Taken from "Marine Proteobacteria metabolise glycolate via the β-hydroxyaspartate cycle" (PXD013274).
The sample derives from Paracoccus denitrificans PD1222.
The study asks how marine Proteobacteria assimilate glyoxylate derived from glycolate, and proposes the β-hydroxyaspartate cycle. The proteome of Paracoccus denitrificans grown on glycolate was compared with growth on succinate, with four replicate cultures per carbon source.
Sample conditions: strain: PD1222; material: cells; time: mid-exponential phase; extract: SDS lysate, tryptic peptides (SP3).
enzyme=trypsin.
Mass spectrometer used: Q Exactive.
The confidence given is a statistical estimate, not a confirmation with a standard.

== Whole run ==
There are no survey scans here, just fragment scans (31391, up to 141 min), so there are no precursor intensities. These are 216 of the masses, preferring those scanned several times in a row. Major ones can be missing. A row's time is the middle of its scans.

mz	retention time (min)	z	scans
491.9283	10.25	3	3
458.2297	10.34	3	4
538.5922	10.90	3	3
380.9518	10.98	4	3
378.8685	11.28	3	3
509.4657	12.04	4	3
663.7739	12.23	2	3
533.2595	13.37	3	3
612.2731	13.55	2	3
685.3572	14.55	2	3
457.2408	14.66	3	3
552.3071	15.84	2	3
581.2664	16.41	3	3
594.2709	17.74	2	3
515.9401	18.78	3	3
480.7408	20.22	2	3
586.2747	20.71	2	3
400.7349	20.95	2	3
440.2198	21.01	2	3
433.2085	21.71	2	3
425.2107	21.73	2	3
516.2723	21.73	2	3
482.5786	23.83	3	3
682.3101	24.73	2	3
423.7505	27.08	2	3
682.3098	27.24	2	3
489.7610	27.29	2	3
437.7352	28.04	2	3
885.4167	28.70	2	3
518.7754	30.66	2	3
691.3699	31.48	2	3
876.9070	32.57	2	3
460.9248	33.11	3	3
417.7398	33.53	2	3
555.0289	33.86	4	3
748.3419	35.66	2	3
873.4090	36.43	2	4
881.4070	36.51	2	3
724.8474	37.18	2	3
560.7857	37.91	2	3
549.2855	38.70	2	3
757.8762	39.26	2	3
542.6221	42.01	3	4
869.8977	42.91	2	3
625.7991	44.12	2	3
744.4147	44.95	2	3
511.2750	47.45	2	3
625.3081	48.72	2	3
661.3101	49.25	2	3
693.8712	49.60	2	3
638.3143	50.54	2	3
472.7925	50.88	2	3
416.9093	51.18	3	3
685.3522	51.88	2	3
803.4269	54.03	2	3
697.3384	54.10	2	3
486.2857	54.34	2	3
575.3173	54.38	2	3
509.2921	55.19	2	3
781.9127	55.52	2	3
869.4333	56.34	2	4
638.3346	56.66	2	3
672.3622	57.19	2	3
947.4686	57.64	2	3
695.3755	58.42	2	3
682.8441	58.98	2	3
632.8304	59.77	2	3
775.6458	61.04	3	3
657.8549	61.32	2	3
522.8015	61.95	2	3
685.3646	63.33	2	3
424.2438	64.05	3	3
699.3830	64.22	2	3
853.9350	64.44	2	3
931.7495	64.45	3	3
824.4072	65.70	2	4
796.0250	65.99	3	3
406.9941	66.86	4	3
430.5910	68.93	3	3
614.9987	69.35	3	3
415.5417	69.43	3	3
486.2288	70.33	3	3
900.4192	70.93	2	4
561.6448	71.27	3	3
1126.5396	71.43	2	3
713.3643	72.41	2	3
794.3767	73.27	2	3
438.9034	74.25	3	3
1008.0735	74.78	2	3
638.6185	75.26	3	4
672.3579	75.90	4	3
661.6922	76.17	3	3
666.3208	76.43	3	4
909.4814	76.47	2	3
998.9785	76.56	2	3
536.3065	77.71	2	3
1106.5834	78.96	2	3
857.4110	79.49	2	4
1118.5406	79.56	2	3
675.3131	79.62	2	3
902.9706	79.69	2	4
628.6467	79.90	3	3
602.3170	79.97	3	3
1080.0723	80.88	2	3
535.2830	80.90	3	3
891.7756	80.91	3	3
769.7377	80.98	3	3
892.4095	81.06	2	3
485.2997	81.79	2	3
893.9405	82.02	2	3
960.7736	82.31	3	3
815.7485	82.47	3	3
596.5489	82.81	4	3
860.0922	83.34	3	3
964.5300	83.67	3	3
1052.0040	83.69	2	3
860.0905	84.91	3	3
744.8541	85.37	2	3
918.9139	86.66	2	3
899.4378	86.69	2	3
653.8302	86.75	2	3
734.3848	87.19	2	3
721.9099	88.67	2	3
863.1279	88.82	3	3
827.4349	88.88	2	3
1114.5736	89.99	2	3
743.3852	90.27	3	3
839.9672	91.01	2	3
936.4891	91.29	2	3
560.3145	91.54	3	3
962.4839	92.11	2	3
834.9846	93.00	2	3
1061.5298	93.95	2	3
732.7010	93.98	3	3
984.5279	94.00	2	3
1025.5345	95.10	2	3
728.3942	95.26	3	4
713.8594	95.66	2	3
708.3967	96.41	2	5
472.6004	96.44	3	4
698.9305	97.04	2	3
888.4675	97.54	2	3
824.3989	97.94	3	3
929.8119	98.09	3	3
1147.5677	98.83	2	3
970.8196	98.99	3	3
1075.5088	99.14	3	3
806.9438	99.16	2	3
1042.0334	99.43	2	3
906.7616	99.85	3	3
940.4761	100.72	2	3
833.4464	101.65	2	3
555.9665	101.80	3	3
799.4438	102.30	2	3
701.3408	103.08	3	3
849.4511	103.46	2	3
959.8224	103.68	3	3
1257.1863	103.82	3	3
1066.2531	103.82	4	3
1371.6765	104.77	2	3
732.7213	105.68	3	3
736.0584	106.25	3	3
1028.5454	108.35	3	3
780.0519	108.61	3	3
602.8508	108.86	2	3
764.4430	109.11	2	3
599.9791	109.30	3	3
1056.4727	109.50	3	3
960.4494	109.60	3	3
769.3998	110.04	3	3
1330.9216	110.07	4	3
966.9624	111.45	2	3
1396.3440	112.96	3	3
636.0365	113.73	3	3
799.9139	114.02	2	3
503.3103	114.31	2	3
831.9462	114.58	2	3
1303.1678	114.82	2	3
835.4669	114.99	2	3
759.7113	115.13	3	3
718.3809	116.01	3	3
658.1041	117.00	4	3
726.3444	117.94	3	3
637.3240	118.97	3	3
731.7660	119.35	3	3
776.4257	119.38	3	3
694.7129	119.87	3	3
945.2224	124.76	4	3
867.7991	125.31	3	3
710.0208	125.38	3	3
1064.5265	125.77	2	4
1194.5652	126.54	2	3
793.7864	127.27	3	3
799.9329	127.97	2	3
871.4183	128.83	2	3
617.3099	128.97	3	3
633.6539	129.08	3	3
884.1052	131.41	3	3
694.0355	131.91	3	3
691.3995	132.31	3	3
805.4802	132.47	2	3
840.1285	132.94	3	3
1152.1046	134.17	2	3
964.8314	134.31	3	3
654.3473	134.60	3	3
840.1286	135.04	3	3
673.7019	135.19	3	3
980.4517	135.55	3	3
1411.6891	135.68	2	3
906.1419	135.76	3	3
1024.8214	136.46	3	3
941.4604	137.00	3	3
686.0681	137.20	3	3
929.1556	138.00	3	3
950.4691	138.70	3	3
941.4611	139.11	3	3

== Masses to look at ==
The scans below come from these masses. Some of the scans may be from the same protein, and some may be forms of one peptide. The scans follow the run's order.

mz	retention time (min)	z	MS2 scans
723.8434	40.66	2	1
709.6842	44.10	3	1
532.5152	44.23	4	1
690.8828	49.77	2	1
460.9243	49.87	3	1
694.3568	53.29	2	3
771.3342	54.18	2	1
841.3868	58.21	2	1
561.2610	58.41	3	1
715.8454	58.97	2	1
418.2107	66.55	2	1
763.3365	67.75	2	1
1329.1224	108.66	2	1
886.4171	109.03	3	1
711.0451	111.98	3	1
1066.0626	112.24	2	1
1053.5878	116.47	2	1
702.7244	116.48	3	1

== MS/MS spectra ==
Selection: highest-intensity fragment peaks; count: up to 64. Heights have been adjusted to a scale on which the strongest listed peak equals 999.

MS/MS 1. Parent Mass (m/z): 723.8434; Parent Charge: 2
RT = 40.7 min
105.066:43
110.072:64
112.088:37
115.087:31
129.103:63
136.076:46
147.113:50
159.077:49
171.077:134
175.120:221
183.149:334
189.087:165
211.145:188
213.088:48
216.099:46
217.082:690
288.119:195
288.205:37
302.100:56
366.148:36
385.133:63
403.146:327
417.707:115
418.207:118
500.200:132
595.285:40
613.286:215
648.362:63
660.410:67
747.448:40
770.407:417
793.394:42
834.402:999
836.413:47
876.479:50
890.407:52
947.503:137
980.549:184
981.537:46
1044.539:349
Assigned peaks:
- 147.113: y1
- 834.402: y8
- 417.707: y8++
- 1044.539: y10
- 217.082: b2
- 288.119: b3
- 403.146: b4
- 500.200: b5
- 613.286: b6
- 129.103: y1-H2O
- 770.407: y8-CH4SO
- 385.133: b4-H2O
- 189.087: a2
- 183.149: PL-CO internal
- 211.145: PL internal
- 213.088: DP internal
- 302.100: DAD internal
- 418.207: y8++ iso1
Match: TDADPLPGSM[Oxidation]EGLK - 90%
Protein: Tryptophan--tRNA ligase (trpS, A1B925)

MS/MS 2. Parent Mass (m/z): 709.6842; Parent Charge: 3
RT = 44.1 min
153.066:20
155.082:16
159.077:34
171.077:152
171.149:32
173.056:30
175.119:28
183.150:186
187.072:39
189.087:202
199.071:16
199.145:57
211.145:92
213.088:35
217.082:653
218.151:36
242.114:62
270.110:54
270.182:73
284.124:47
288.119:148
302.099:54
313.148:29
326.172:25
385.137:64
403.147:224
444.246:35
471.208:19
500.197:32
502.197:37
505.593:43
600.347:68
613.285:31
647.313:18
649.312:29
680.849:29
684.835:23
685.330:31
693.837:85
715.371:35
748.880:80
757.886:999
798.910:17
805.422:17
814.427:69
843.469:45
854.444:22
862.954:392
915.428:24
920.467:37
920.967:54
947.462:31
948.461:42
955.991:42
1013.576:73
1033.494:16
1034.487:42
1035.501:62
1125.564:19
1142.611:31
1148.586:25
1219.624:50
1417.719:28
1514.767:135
Against scan 1, this peptide measures about 680.36 Da heavier. Recurring here: scan 1's b2, b3, b4, b5 and b6. Shifted by that mass, divided by the ion's charge: that scan's y8 to 1514.767 (y14 here), y8++ to 757.886 (y14++ here).
Assigned peaks:
- 218.151: y2
- 444.246: y4
- 600.347: y5
- 715.371: y6
- 843.469: y7
- 1013.576: y9
- 1142.611: y10
- 680.849: y12++
- 1417.719: y13
- 1514.767: y14
- 757.886: y14++
- 814.427: y15++
- 862.954: y16++
- 920.467: y17++
- 955.991: y18++
- 217.082: b2
- 288.119: b3
- 403.147: b4
- 500.197: b5
- 613.285: b6
- 748.880: y14-H2O++
- 805.422: y15-H2O++
- 854.444: y16-NH3++
- 199.071: b2-H2O
- 270.110: b3-H2O
- 385.137: b4-H2O
- 189.087: a2
- 155.082: PG internal
- 159.077: DA-CO internal
- 183.150: PL-CO internal
- 187.072: DA internal
- 211.145: PL internal
- 213.088: DP internal
- 242.114: PGS internal
- 284.124: ADP internal
- 302.099: DAD internal
- 326.172: DPL internal
- 502.197: PGSME internal
- 920.967: y17++ iso1
Match: TDADPLPGSMEGLKDRPEAK - 99%
Protein: Tryptophan--tRNA ligase (trpS, A1B925)

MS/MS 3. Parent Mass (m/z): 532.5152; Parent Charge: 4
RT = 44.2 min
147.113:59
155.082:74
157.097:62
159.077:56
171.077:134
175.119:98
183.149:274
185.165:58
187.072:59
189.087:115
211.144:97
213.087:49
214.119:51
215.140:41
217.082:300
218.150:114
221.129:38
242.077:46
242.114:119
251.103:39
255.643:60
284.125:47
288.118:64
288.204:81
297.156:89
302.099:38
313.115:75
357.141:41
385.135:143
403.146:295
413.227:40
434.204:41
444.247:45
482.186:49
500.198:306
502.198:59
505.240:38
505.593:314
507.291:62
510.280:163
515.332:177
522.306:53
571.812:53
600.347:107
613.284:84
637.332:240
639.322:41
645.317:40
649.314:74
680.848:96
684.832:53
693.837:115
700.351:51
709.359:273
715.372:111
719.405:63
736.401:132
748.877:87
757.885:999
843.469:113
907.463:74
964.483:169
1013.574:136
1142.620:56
The same neutral mass as scan 2, at another charge and at about the same time. Recurring here: scan 2's y4, y5, y6, y7, y9, y10, y12++ and y14++.
Assigned peaks:
- 147.113: y1
- 218.150: y2
- 444.247: y4
- 600.347: y5
- 715.372: y6
- 843.469: y7
- 1013.574: y9
- 507.291: y9++
- 1142.620: y10
- 571.812: y10++
- 637.332: y11++
- 680.848: y12++
- 709.359: y13++
- 757.885: y14++
- 505.593: y14+++
- 217.082: b2
- 288.118: b3
- 403.146: b4
- 500.198: b5
- 613.284: b6
- 700.351: y13-H2O++
- 748.877: y14-H2O++
- 385.135: b4-H2O
- 482.186: b5-H2O
- 189.087: a2
- 155.082: PG internal
- 159.077: DA-CO internal
- 183.149: PL-CO internal
- 187.072: DA internal
- 211.144: PL internal
- 213.087: DP internal
- 242.114: PGS internal
- 284.125: ADP internal
- 302.099: DAD internal
- 502.198: PGSME internal
Match: TDADPLPGSMEGLKDRPEAK - 99%
Protein: Tryptophan--tRNA ligase (trpS, A1B925)

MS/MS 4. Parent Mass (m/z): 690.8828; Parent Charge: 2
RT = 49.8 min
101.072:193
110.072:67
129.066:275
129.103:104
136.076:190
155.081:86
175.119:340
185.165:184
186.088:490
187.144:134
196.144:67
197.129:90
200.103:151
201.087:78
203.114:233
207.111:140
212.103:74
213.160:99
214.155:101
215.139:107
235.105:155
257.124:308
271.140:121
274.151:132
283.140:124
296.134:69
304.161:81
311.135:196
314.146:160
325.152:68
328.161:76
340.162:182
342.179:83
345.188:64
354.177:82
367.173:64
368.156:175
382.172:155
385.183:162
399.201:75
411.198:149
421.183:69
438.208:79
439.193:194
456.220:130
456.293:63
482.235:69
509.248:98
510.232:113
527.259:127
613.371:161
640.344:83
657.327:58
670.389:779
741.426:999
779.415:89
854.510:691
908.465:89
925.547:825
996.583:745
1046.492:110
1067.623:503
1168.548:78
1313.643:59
Assigned peaks:
- 175.119: y1
- 304.161: y2
- 613.371: y5
- 670.389: y6
- 741.426: y7
- 854.510: y8
- 925.547: y9
- 996.583: y10
- 1067.623: y11
- 129.066: b2
- 186.088: b3
- 314.146: b4
- 385.183: b5
- 456.220: b6
- 527.259: b7
- 640.344: b8
- 296.134: b4-H2O
- 367.173: b5-H2O
- 368.156: b5-NH3
- 438.208: b6-H2O
- 439.193: b6-NH3
- 509.248: b7-H2O
- 510.232: b7-NH3
- 101.072: a2
- 155.081: GP internal
- 185.165: IV-CO internal
- 200.103: QA internal
- 213.160: IV internal
- 257.124: AGQ internal
- 271.140: QAA internal
- 328.161: AGQA internal
- 342.179: QAAA internal
Match: GAGQAAAIAGPIVER - 99%
Protein: Tryptophan--tRNA ligase (trpS, A1B925)

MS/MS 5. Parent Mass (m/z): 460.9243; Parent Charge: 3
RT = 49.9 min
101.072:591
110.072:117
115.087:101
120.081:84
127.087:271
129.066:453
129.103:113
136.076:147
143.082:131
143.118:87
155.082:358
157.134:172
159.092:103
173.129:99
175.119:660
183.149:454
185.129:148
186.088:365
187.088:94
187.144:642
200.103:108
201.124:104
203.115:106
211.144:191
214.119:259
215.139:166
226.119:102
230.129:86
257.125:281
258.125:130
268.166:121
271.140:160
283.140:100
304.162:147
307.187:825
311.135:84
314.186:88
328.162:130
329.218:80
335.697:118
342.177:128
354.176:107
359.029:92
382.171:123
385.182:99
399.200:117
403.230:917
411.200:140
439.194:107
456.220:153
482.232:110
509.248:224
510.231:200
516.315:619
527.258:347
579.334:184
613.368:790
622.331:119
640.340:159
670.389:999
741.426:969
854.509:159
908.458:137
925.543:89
Same neutral mass as scan 4, at another charge and at about the same time. Recurring here: that scan's b8, y1, y2, y5, y6, y7, y8 and y9.
Assigned peaks:
- 175.119: y1
- 304.162: y2
- 403.230: y3
- 516.315: y4
- 613.368: y5
- 307.187: y5++
- 670.389: y6
- 335.697: y6++
- 741.426: y7
- 854.509: y8
- 925.543: y9
- 129.066: b2
- 186.088: b3
- 385.182: b5
- 456.220: b6
- 527.258: b7
- 640.340: b8
- 439.194: b6-NH3
- 509.248: b7-H2O
- 510.231: b7-NH3
- 622.331: b8-H2O
- 101.072: a2
- 115.087: AA-CO internal
- 127.087: GP-CO internal
- 143.082: AA internal
- 155.082: GP internal
- 157.134: AI-CO internal
- 183.149: PI-CO internal
- 185.129: AI internal
- 200.103: QA internal
- 211.144: PI internal
- 214.119: AAA internal
- 226.119: AGP internal
- 257.125: AGQ internal
- 268.166: GPI internal
- 271.140: QAA internal
- 328.162: AGQA internal
- 342.177: QAAA internal
Match: GAGQAAAIAGPIVER - 98%
Protein: Tryptophan--tRNA ligase (trpS, A1B925)

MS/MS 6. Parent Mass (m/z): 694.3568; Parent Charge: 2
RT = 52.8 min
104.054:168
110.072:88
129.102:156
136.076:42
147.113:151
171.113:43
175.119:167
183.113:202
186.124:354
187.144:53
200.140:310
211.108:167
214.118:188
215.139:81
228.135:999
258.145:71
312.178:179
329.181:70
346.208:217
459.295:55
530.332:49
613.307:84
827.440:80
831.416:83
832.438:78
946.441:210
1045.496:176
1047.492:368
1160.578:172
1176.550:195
Assigned peaks:
- 147.113: y1
- 346.208: y3
- 459.295: y4
- 530.332: y5
- 831.416: y8
- 946.441: y9
- 1047.492: y10
- 1160.578: y11
- 228.135: b2
- 129.102: y1-H2O
- 258.145: y2-NH3
- 329.181: y3-NH3
- 211.108: b2-NH3
- 200.140: a2
- 187.144: LT-CO internal
- 215.139: LT internal
Match: INLTDDADAIAQK - 99%
Protein: Tryptophan--tRNA ligase (trpS, A1B925)

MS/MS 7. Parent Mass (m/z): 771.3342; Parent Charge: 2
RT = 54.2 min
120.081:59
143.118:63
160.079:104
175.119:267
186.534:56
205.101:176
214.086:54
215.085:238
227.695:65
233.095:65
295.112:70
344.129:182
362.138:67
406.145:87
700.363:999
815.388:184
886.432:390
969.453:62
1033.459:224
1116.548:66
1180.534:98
Assigned peaks:
- 175.119: y1
- 700.363: y6
- 815.388: y7
- 886.432: y8
- 1033.459: y9
- 1180.534: y10
- 233.095: b2
- 362.138: b3
- 215.085: b2-H2O
- 344.129: b3-H2O
- 205.101: a2
- 295.112: FM[Oxidation] internal
- 120.081: Imm-F
Match: MTEFM[Oxidation]ADPAEIDR - 99%
Protein: Tryptophan--tRNA ligase (trpS, A1B925)

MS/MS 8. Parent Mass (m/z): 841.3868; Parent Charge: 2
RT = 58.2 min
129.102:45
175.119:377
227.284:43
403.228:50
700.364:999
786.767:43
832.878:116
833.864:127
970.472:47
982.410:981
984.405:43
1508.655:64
Assigned peaks:
- 175.119: y1
- 403.228: y3
- 700.364: y6
- 982.410: b8
- 1508.655: y13-NH3
- 832.878: p-NH3++
Match: RMTEFMADPAEIDR - 60%
Protein: Tryptophan--tRNA ligase (trpS, A1B925), if the peptide is right

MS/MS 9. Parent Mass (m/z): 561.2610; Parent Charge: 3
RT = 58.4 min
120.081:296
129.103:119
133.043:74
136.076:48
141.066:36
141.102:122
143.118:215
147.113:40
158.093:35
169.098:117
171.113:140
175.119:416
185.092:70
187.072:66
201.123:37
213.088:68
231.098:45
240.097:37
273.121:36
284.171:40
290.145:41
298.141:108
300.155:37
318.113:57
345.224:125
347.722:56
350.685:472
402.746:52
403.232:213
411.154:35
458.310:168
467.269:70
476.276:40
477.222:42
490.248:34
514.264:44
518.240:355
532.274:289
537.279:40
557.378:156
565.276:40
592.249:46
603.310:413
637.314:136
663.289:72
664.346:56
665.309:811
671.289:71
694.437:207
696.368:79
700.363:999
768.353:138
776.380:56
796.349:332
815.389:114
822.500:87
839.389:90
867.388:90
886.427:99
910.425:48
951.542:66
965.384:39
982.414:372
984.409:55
Relative to scan 7, this peptide measures about 140.11 Da heavier. The peaks in common include that scan's y1, y6, y7 and y8.
Assigned peaks:
- 175.119: y1
- 290.145: y2
- 403.232: y3
- 532.274: y4
- 603.310: y5
- 700.363: y6
- 350.685: y6++
- 815.389: y7
- 886.427: y8
- 518.240: b4
- 665.309: b5
- 796.349: b6
- 867.388: b7
- 982.414: b8
- 158.093: y1-NH3
- 273.121: y2-NH3
- 514.264: y4-H2O
- 965.384: b8-NH3
- 490.248: a4
- 637.314: a5
- 768.353: a6
- 839.389: a7
- 141.102: PA-CO internal
- 169.098: PA internal
- 185.092: DP-CO internal
- 187.072: AD internal
- 213.088: DP internal
- 231.098: TE internal
- 298.141: PAE internal
- 318.113: MAD internal
- 120.081: Imm-F
Match: RMTEFMADPAEIDR - 99%
Protein: Tryptophan--tRNA ligase (trpS, A1B925)

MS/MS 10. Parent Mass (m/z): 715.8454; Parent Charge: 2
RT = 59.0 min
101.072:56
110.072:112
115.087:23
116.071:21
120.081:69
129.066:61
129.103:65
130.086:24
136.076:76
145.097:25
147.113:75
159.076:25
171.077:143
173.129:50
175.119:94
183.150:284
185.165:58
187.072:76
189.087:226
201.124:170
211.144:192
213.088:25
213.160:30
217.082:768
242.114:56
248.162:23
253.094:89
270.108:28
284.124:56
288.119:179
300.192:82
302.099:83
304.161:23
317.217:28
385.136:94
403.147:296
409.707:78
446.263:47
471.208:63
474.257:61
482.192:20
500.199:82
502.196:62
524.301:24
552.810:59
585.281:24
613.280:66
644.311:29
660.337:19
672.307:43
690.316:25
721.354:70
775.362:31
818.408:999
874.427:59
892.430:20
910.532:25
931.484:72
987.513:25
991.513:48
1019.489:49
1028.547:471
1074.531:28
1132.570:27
Compared with scan 1, the neutral mass is about 16.00 Da lighter. The peaks in common include that scan's b2, b3, b4, b5, b6 and y1. Moved by the same mass, divided by the ion's charge: that scan's y8 to 818.408, y8++ to 409.707, y10 to 1028.547.
Assigned peaks:
- 147.113: y1
- 317.217: y3
- 446.263: y4
- 721.354: y7
- 818.408: y8
- 409.707: y8++
- 931.484: y9
- 1028.547: y10
- 217.082: b2
- 288.119: b3
- 403.147: b4
- 500.199: b5
- 613.280: b6
- 129.103: y1-H2O
- 130.086: y1-NH3
- 300.192: y3-NH3
- 270.108: b3-H2O
- 385.136: b4-H2O
- 482.192: b5-H2O
- 189.087: a2
- 159.076: DA-CO internal
- 183.150: PL-CO internal
- 187.072: DA internal
- 211.144: PL internal
- 213.088: DP internal
- 242.114: PGS internal
- 284.124: ADP internal
- 302.099: DAD internal
- 502.196: PGSME internal
Match: TDADPLPGSMEGLK - 99%
Protein: Tryptophan--tRNA ligase (trpS, A1B925)

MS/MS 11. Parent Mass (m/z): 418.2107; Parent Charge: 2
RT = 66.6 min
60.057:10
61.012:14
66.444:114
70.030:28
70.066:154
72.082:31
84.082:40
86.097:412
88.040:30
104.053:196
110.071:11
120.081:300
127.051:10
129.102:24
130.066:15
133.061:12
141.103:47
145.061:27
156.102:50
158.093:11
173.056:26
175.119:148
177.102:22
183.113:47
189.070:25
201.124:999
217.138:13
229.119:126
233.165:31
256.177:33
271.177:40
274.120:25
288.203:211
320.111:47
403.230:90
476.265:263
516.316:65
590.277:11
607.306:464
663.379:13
Assigned peaks:
- 175.119: y1
- 288.203: y2
- 476.265: y4
- 607.306: y5
- 229.119: b2
- 158.093: y1-NH3
- 271.177: y2-NH3
- 590.277: y5-NH3
- 88.040: a1
- 201.124: a2
- 189.070: MG internal
- 320.111: MGM internal
- 86.097: Imm-L/I
- 104.053: Imm-M
Match: DIMGMIR - 98%
Protein: Tryptophan--tRNA ligase (trpS, A1B925)

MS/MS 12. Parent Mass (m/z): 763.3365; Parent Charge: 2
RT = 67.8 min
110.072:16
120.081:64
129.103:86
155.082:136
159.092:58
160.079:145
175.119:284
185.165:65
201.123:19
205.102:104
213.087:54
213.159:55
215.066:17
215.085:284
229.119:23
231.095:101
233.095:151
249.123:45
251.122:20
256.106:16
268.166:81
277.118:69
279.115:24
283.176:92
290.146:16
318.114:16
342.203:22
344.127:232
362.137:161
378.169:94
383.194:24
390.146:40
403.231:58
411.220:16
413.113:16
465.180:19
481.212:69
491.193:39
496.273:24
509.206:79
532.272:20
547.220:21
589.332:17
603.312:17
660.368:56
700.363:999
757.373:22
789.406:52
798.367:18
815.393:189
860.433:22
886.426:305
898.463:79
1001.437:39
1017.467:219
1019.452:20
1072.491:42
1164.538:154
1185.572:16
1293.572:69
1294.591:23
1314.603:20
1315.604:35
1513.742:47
Against scan 7, this peptide measures about 16.00 Da lighter. Shared peaks include that scan's b2, b3, y1, y6, y7 and y8. Moved by the same mass: that scan's y9 to 1017.467, y10 to 1164.538.
Assigned peaks:
- 175.119: y1
- 290.146: y2
- 403.231: y3
- 532.272: y4
- 603.312: y5
- 700.363: y6
- 815.393: y7
- 886.426: y8
- 1017.467: y9
- 1164.538: y10
- 1293.572: y11
- 233.095: b2
- 362.137: b3
- 509.206: b4
- 798.367: y7-NH3
- 215.085: b2-H2O
- 344.127: b3-H2O
- 491.193: b4-H2O
- 205.102: a2
- 481.212: a4
- 201.123: ID-CO internal
- 213.087: DP internal
- 229.119: ID internal
- 231.095: TE internal
- 249.123: EF-CO internal
- 251.122: FM-CO internal
- 277.118: EF internal
- 279.115: FM internal
- 318.114: MAD internal
- 378.169: TEF internal
- 411.220: PAEI internal
- 465.180: FMAD internal
- 120.081: Imm-F
Match: MTEFMADPAEIDR - 99%
Protein: Tryptophan--tRNA ligase (trpS, A1B925)

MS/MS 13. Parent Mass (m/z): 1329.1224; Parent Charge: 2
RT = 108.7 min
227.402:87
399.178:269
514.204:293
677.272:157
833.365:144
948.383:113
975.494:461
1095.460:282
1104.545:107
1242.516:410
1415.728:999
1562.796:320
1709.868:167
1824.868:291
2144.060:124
Assigned peaks:
- 975.494: y9
- 1104.545: y10
- 1415.728: y13
- 1562.796: y14
- 1709.868: y15
- 1824.868: y16
- 2144.060: y19
- 399.178: b3
- 514.204: b4
- 677.272: b5
- 833.365: b7
- 948.383: b8
- 1095.460: b9
- 1242.516: b10
Match: FNHDYGVDFFPITEPMIEGTATR - 90%
Protein: Tryptophan--tRNA ligase (trpS, A1B925)

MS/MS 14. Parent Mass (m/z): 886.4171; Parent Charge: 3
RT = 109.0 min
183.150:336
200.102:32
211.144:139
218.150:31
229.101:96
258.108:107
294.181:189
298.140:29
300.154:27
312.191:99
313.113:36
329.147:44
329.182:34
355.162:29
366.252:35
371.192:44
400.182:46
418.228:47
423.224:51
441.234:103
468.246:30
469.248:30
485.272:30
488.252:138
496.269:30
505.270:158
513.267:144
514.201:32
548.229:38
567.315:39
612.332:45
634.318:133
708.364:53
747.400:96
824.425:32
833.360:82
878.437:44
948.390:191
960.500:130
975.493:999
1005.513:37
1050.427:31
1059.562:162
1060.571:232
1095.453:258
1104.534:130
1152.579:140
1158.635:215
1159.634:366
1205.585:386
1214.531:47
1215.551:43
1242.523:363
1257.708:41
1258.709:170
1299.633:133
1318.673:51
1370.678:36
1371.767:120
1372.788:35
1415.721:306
The same neutral mass as scan 13, at another charge and at about the same time. Shared peaks include that scan's b4, b7, b8, b9, b10, y9, y10 and y13.
Assigned peaks:
- 505.270: y5
- 634.318: y6
- 747.400: y7
- 878.437: y8
- 975.493: y9
- 488.252: y9++
- 1104.534: y10
- 1205.585: y11
- 1318.673: y12
- 1415.721: y13
- 708.364: y13++
- 514.201: b4
- 833.360: b7
- 948.390: b8
- 1095.453: b9
- 548.229: b9++
- 1242.523: b10
- 1214.531: a10
- 183.150: PI-CO internal
- 211.144: PI internal
- 229.101: PM internal
- 294.181: PIT-H2O internal
- 300.154: IEG internal
- 312.191: PIT internal
- 441.234: PITE internal
Match: FNHDYGVDFFPITEPMIEGTATR - 99%
Protein: Tryptophan--tRNA ligase (trpS, A1B925)
Apparently also in the isolation window: AAAGELVVVDSLNIAEAK, charge 2, m/z 885.49; its peaks: y2 218.150, b5 400.182, y4 418.228, b6 513.267, b7 612.332, y9 960.500, y11 1158.635, y12 1257.708

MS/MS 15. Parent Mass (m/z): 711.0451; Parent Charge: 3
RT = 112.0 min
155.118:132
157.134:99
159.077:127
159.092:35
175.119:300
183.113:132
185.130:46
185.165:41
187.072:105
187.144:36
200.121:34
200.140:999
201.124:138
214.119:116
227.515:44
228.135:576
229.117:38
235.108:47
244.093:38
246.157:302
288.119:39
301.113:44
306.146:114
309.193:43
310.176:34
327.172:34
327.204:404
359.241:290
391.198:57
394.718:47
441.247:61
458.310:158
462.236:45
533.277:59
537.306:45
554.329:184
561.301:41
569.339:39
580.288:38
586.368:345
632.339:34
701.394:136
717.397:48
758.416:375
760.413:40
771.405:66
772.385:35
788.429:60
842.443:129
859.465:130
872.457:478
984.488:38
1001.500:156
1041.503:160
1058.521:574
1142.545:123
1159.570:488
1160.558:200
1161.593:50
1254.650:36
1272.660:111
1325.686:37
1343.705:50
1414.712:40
Assigned peaks:
- 175.119: y1
- 246.157: y2
- 359.241: y3
- 458.310: y4
- 586.368: y5
- 701.394: y6
- 758.416: y7
- 872.457: y8
- 1001.500: y9
- 1058.521: y10
- 1159.570: y11
- 580.288: y11++
- 1272.660: y12
- 1343.705: y13
- 1414.712: y14
- 228.135: b2
- 327.204: b3
- 441.247: b4
- 554.329: b5
- 717.397: b6
- 788.429: b7
- 859.465: b8
- 569.339: y5-NH3
- 984.488: y9-NH3
- 1041.503: y10-NH3
- 1142.545: y11-NH3
- 1254.650: y12-H2O
- 1325.686: y13-H2O
- 309.193: b3-H2O
- 310.176: b3-NH3
- 537.306: b5-NH3
- 771.405: b7-NH3
- 842.443: b8-NH3
- 200.140: a2
- 157.134: AL-CO internal
- 159.077: TG internal
- 185.130: AL internal
- 187.072: GE internal
- 214.119: VN internal
- 235.108: YA internal
- 244.093: EN internal
- 288.119: TGE internal
- 301.113: GEN internal
- 306.146: YAA internal
- 391.198: NIY internal
- 462.236: NIYA internal
Match: NLVNIYAALTGENGDQVLAR - 99%
Protein: Tryptophan--tRNA ligase (trpS, A1B925)

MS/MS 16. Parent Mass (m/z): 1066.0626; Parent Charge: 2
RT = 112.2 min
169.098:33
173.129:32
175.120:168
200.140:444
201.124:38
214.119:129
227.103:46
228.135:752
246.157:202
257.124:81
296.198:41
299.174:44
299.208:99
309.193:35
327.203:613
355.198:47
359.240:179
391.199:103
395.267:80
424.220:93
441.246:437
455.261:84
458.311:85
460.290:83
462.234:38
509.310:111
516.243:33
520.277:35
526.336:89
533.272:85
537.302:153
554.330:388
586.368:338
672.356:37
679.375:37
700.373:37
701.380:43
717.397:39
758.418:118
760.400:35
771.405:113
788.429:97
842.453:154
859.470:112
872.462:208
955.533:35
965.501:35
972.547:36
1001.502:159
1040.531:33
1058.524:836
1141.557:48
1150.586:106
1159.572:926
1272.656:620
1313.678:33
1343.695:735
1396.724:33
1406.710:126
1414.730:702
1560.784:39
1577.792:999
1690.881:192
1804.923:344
Same neutral mass as scan 15, at another charge and at about the same time. Recurring here: scan 15's y7, y8, y9, y10, y11, y12, y13 and y14.
Assigned peaks:
- 175.120: y1
- 246.157: y2
- 359.240: y3
- 458.311: y4
- 586.368: y5
- 758.418: y7
- 872.462: y8
- 1001.502: y9
- 1058.524: y10
- 1159.572: y11
- 1272.656: y12
- 1343.695: y13
- 672.356: y13++
- 1414.730: y14
- 1577.792: y15
- 1690.881: y16
- 1804.923: y17
- 228.135: b2
- 327.203: b3
- 441.246: b4
- 554.330: b5
- 717.397: b6
- 788.429: b7
- 859.470: b8
- 972.547: b9
- 1141.557: y11-H2O
- 1396.724: y14-H2O
- 309.193: b3-H2O
- 424.220: b4-NH3
- 537.302: b5-NH3
- 700.373: b6-NH3
- 771.405: b7-NH3
- 955.533: b9-NH3
- 200.140: a2
- 299.208: a3
- 526.336: a5
- 214.119: VN internal
- 391.199: NIY internal
- 462.234: NIYA internal
Match: NLVNIYAALTGENGDQVLAR - 99%
Protein: Tryptophan--tRNA ligase (trpS, A1B925)

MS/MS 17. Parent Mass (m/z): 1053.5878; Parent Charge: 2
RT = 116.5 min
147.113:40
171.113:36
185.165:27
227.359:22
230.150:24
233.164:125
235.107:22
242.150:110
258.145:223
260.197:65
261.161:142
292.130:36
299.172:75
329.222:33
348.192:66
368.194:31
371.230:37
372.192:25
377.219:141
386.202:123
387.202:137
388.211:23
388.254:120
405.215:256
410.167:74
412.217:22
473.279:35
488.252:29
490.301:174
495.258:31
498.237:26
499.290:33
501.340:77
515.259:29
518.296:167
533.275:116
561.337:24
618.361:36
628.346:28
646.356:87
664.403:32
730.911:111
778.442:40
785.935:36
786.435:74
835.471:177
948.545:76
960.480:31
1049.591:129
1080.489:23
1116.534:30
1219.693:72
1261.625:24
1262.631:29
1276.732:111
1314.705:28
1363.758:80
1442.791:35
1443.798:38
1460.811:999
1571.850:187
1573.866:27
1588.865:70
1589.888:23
Assigned peaks:
- 147.113: y1
- 260.197: y2
- 388.254: y4
- 501.340: y5
- 664.403: y6
- 778.442: y7
- 835.471: y8
- 948.545: y9
- 1049.591: y10
- 1219.693: y12
- 1276.732: y13
- 1363.758: y14
- 1460.811: y15
- 730.911: y15++
- 1588.865: y16
- 261.161: b2
- 348.192: b3
- 405.215: b4
- 518.296: b5
- 646.356: b6
- 1442.791: b15
- 371.230: y4-NH3
- 1443.798: y15-NH3
- 1571.850: y16-NH3
- 785.935: y16-H2O++
- 786.435: y16-NH3++
- 387.202: b4-H2O
- 628.346: b6-H2O
- 233.164: a2
- 377.219: a4
- 490.301: a5
- 618.361: a6
- 171.113: GI internal
- 235.107: FS internal
- 242.150: IQ internal
- 258.145: SGI internal
- 292.130: FSG internal
- 299.172: GIQ internal
- 386.202: SGIQ internal
- 412.217: PSGGL internal
Match: IFSGIQPSGGLTLGNYLGALK - 99%
Protein: Tryptophan--tRNA ligase (trpS, A1B925)

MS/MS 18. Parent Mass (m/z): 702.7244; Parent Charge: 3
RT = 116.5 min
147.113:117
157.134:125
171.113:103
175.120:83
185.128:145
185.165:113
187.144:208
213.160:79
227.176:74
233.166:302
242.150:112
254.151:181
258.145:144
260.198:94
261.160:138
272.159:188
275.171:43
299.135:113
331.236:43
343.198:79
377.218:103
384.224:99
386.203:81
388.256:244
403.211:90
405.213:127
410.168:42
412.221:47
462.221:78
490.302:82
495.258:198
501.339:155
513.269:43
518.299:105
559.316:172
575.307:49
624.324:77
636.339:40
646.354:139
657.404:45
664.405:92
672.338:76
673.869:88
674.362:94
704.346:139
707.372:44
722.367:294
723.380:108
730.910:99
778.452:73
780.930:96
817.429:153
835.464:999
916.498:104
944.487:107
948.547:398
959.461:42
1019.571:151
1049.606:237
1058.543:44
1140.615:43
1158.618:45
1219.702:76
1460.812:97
The same neutral mass as scan 17, in a different charge state and at about the same time. Shared peaks include that scan's y6, y7, y8, y9, y10, y12, y15 and y15++.
Assigned peaks:
- 147.113: y1
- 260.198: y2
- 331.236: y3
- 388.256: y4
- 501.339: y5
- 664.405: y6
- 778.452: y7
- 835.464: y8
- 948.547: y9
- 1049.606: y10
- 1219.702: y12
- 1460.812: y15
- 730.910: y15++
- 261.160: b2
- 405.213: b4
- 518.299: b5
- 646.354: b6
- 944.487: b10
- 1158.618: b12
- 673.869: y14-NH3++
- 1140.615: b12-H2O
- 233.166: a2
- 377.218: a4
- 490.302: a5
- 157.134: AL-CO internal
- 171.113: GI internal
- 185.128: AL internal
- 242.150: IQ internal
- 254.151: GLT-H2O internal
- 258.145: SGI internal
- 272.159: GLT internal
- 299.135: PSGG internal
- 386.203: SGIQ internal
- 412.221: PSGGL internal
- 513.269: PSGGLT internal
Match: IFSGIQPSGGLTLGNYLGALK - 99%
Protein: Tryptophan--tRNA ligase (trpS, A1B925)
Apparently also in the isolation window: IVSTSQEVDVMVLEIDEAK, charge 3, m/z 702.36; its peaks: b2 213.160, y4 462.221, y5 575.307, y6 704.346, y7 817.429, y8 916.498, b10 1058.543

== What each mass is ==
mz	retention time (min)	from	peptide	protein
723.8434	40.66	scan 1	TDADPLPGSM[Oxidation]EGLK	trpS
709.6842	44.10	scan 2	TDADPLPGSMEGLKDRPEAK	trpS
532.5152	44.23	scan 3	TDADPLPGSMEGLKDRPEAK	trpS
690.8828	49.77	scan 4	GAGQAAAIAGPIVER	trpS
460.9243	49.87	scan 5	GAGQAAAIAGPIVER	trpS
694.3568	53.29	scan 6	INLTDDADAIAQK	trpS
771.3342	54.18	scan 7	MTEFM[Oxidation]ADPAEIDR	trpS
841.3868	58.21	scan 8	RMTEFMADPAEIDR (uncertain)	trpS, if the peptide is right
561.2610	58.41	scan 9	RMTEFMADPAEIDR	trpS
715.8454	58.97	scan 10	TDADPLPGSMEGLK	trpS
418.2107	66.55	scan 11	DIMGMIR	trpS
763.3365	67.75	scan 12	MTEFMADPAEIDR	trpS
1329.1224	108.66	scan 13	FNHDYGVDFFPITEPMIEGTATR	trpS
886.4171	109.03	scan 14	FNHDYGVDFFPITEPMIEGTATR	trpS
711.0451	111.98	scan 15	NLVNIYAALTGENGDQVLAR	trpS
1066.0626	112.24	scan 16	NLVNIYAALTGENGDQVLAR	trpS
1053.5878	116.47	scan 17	IFSGIQPSGGLTLGNYLGALK	trpS
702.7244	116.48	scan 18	IFSGIQPSGGLTLGNYLGALK	trpS

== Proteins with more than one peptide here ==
- Scans 1, 2, 3, 4, 5, 6, 7, 9, 10, 11, 12, 13, 14, 15, 16, 17 and 18: 10 peptides of Tryptophan--tRNA ligase (trpS, A1B925). These scans cover residues 9-29, 168-190, 212-224, 230-269, 296-309, 314-328 and 331-337 of its 339 residues. Scan 8 may belong here too.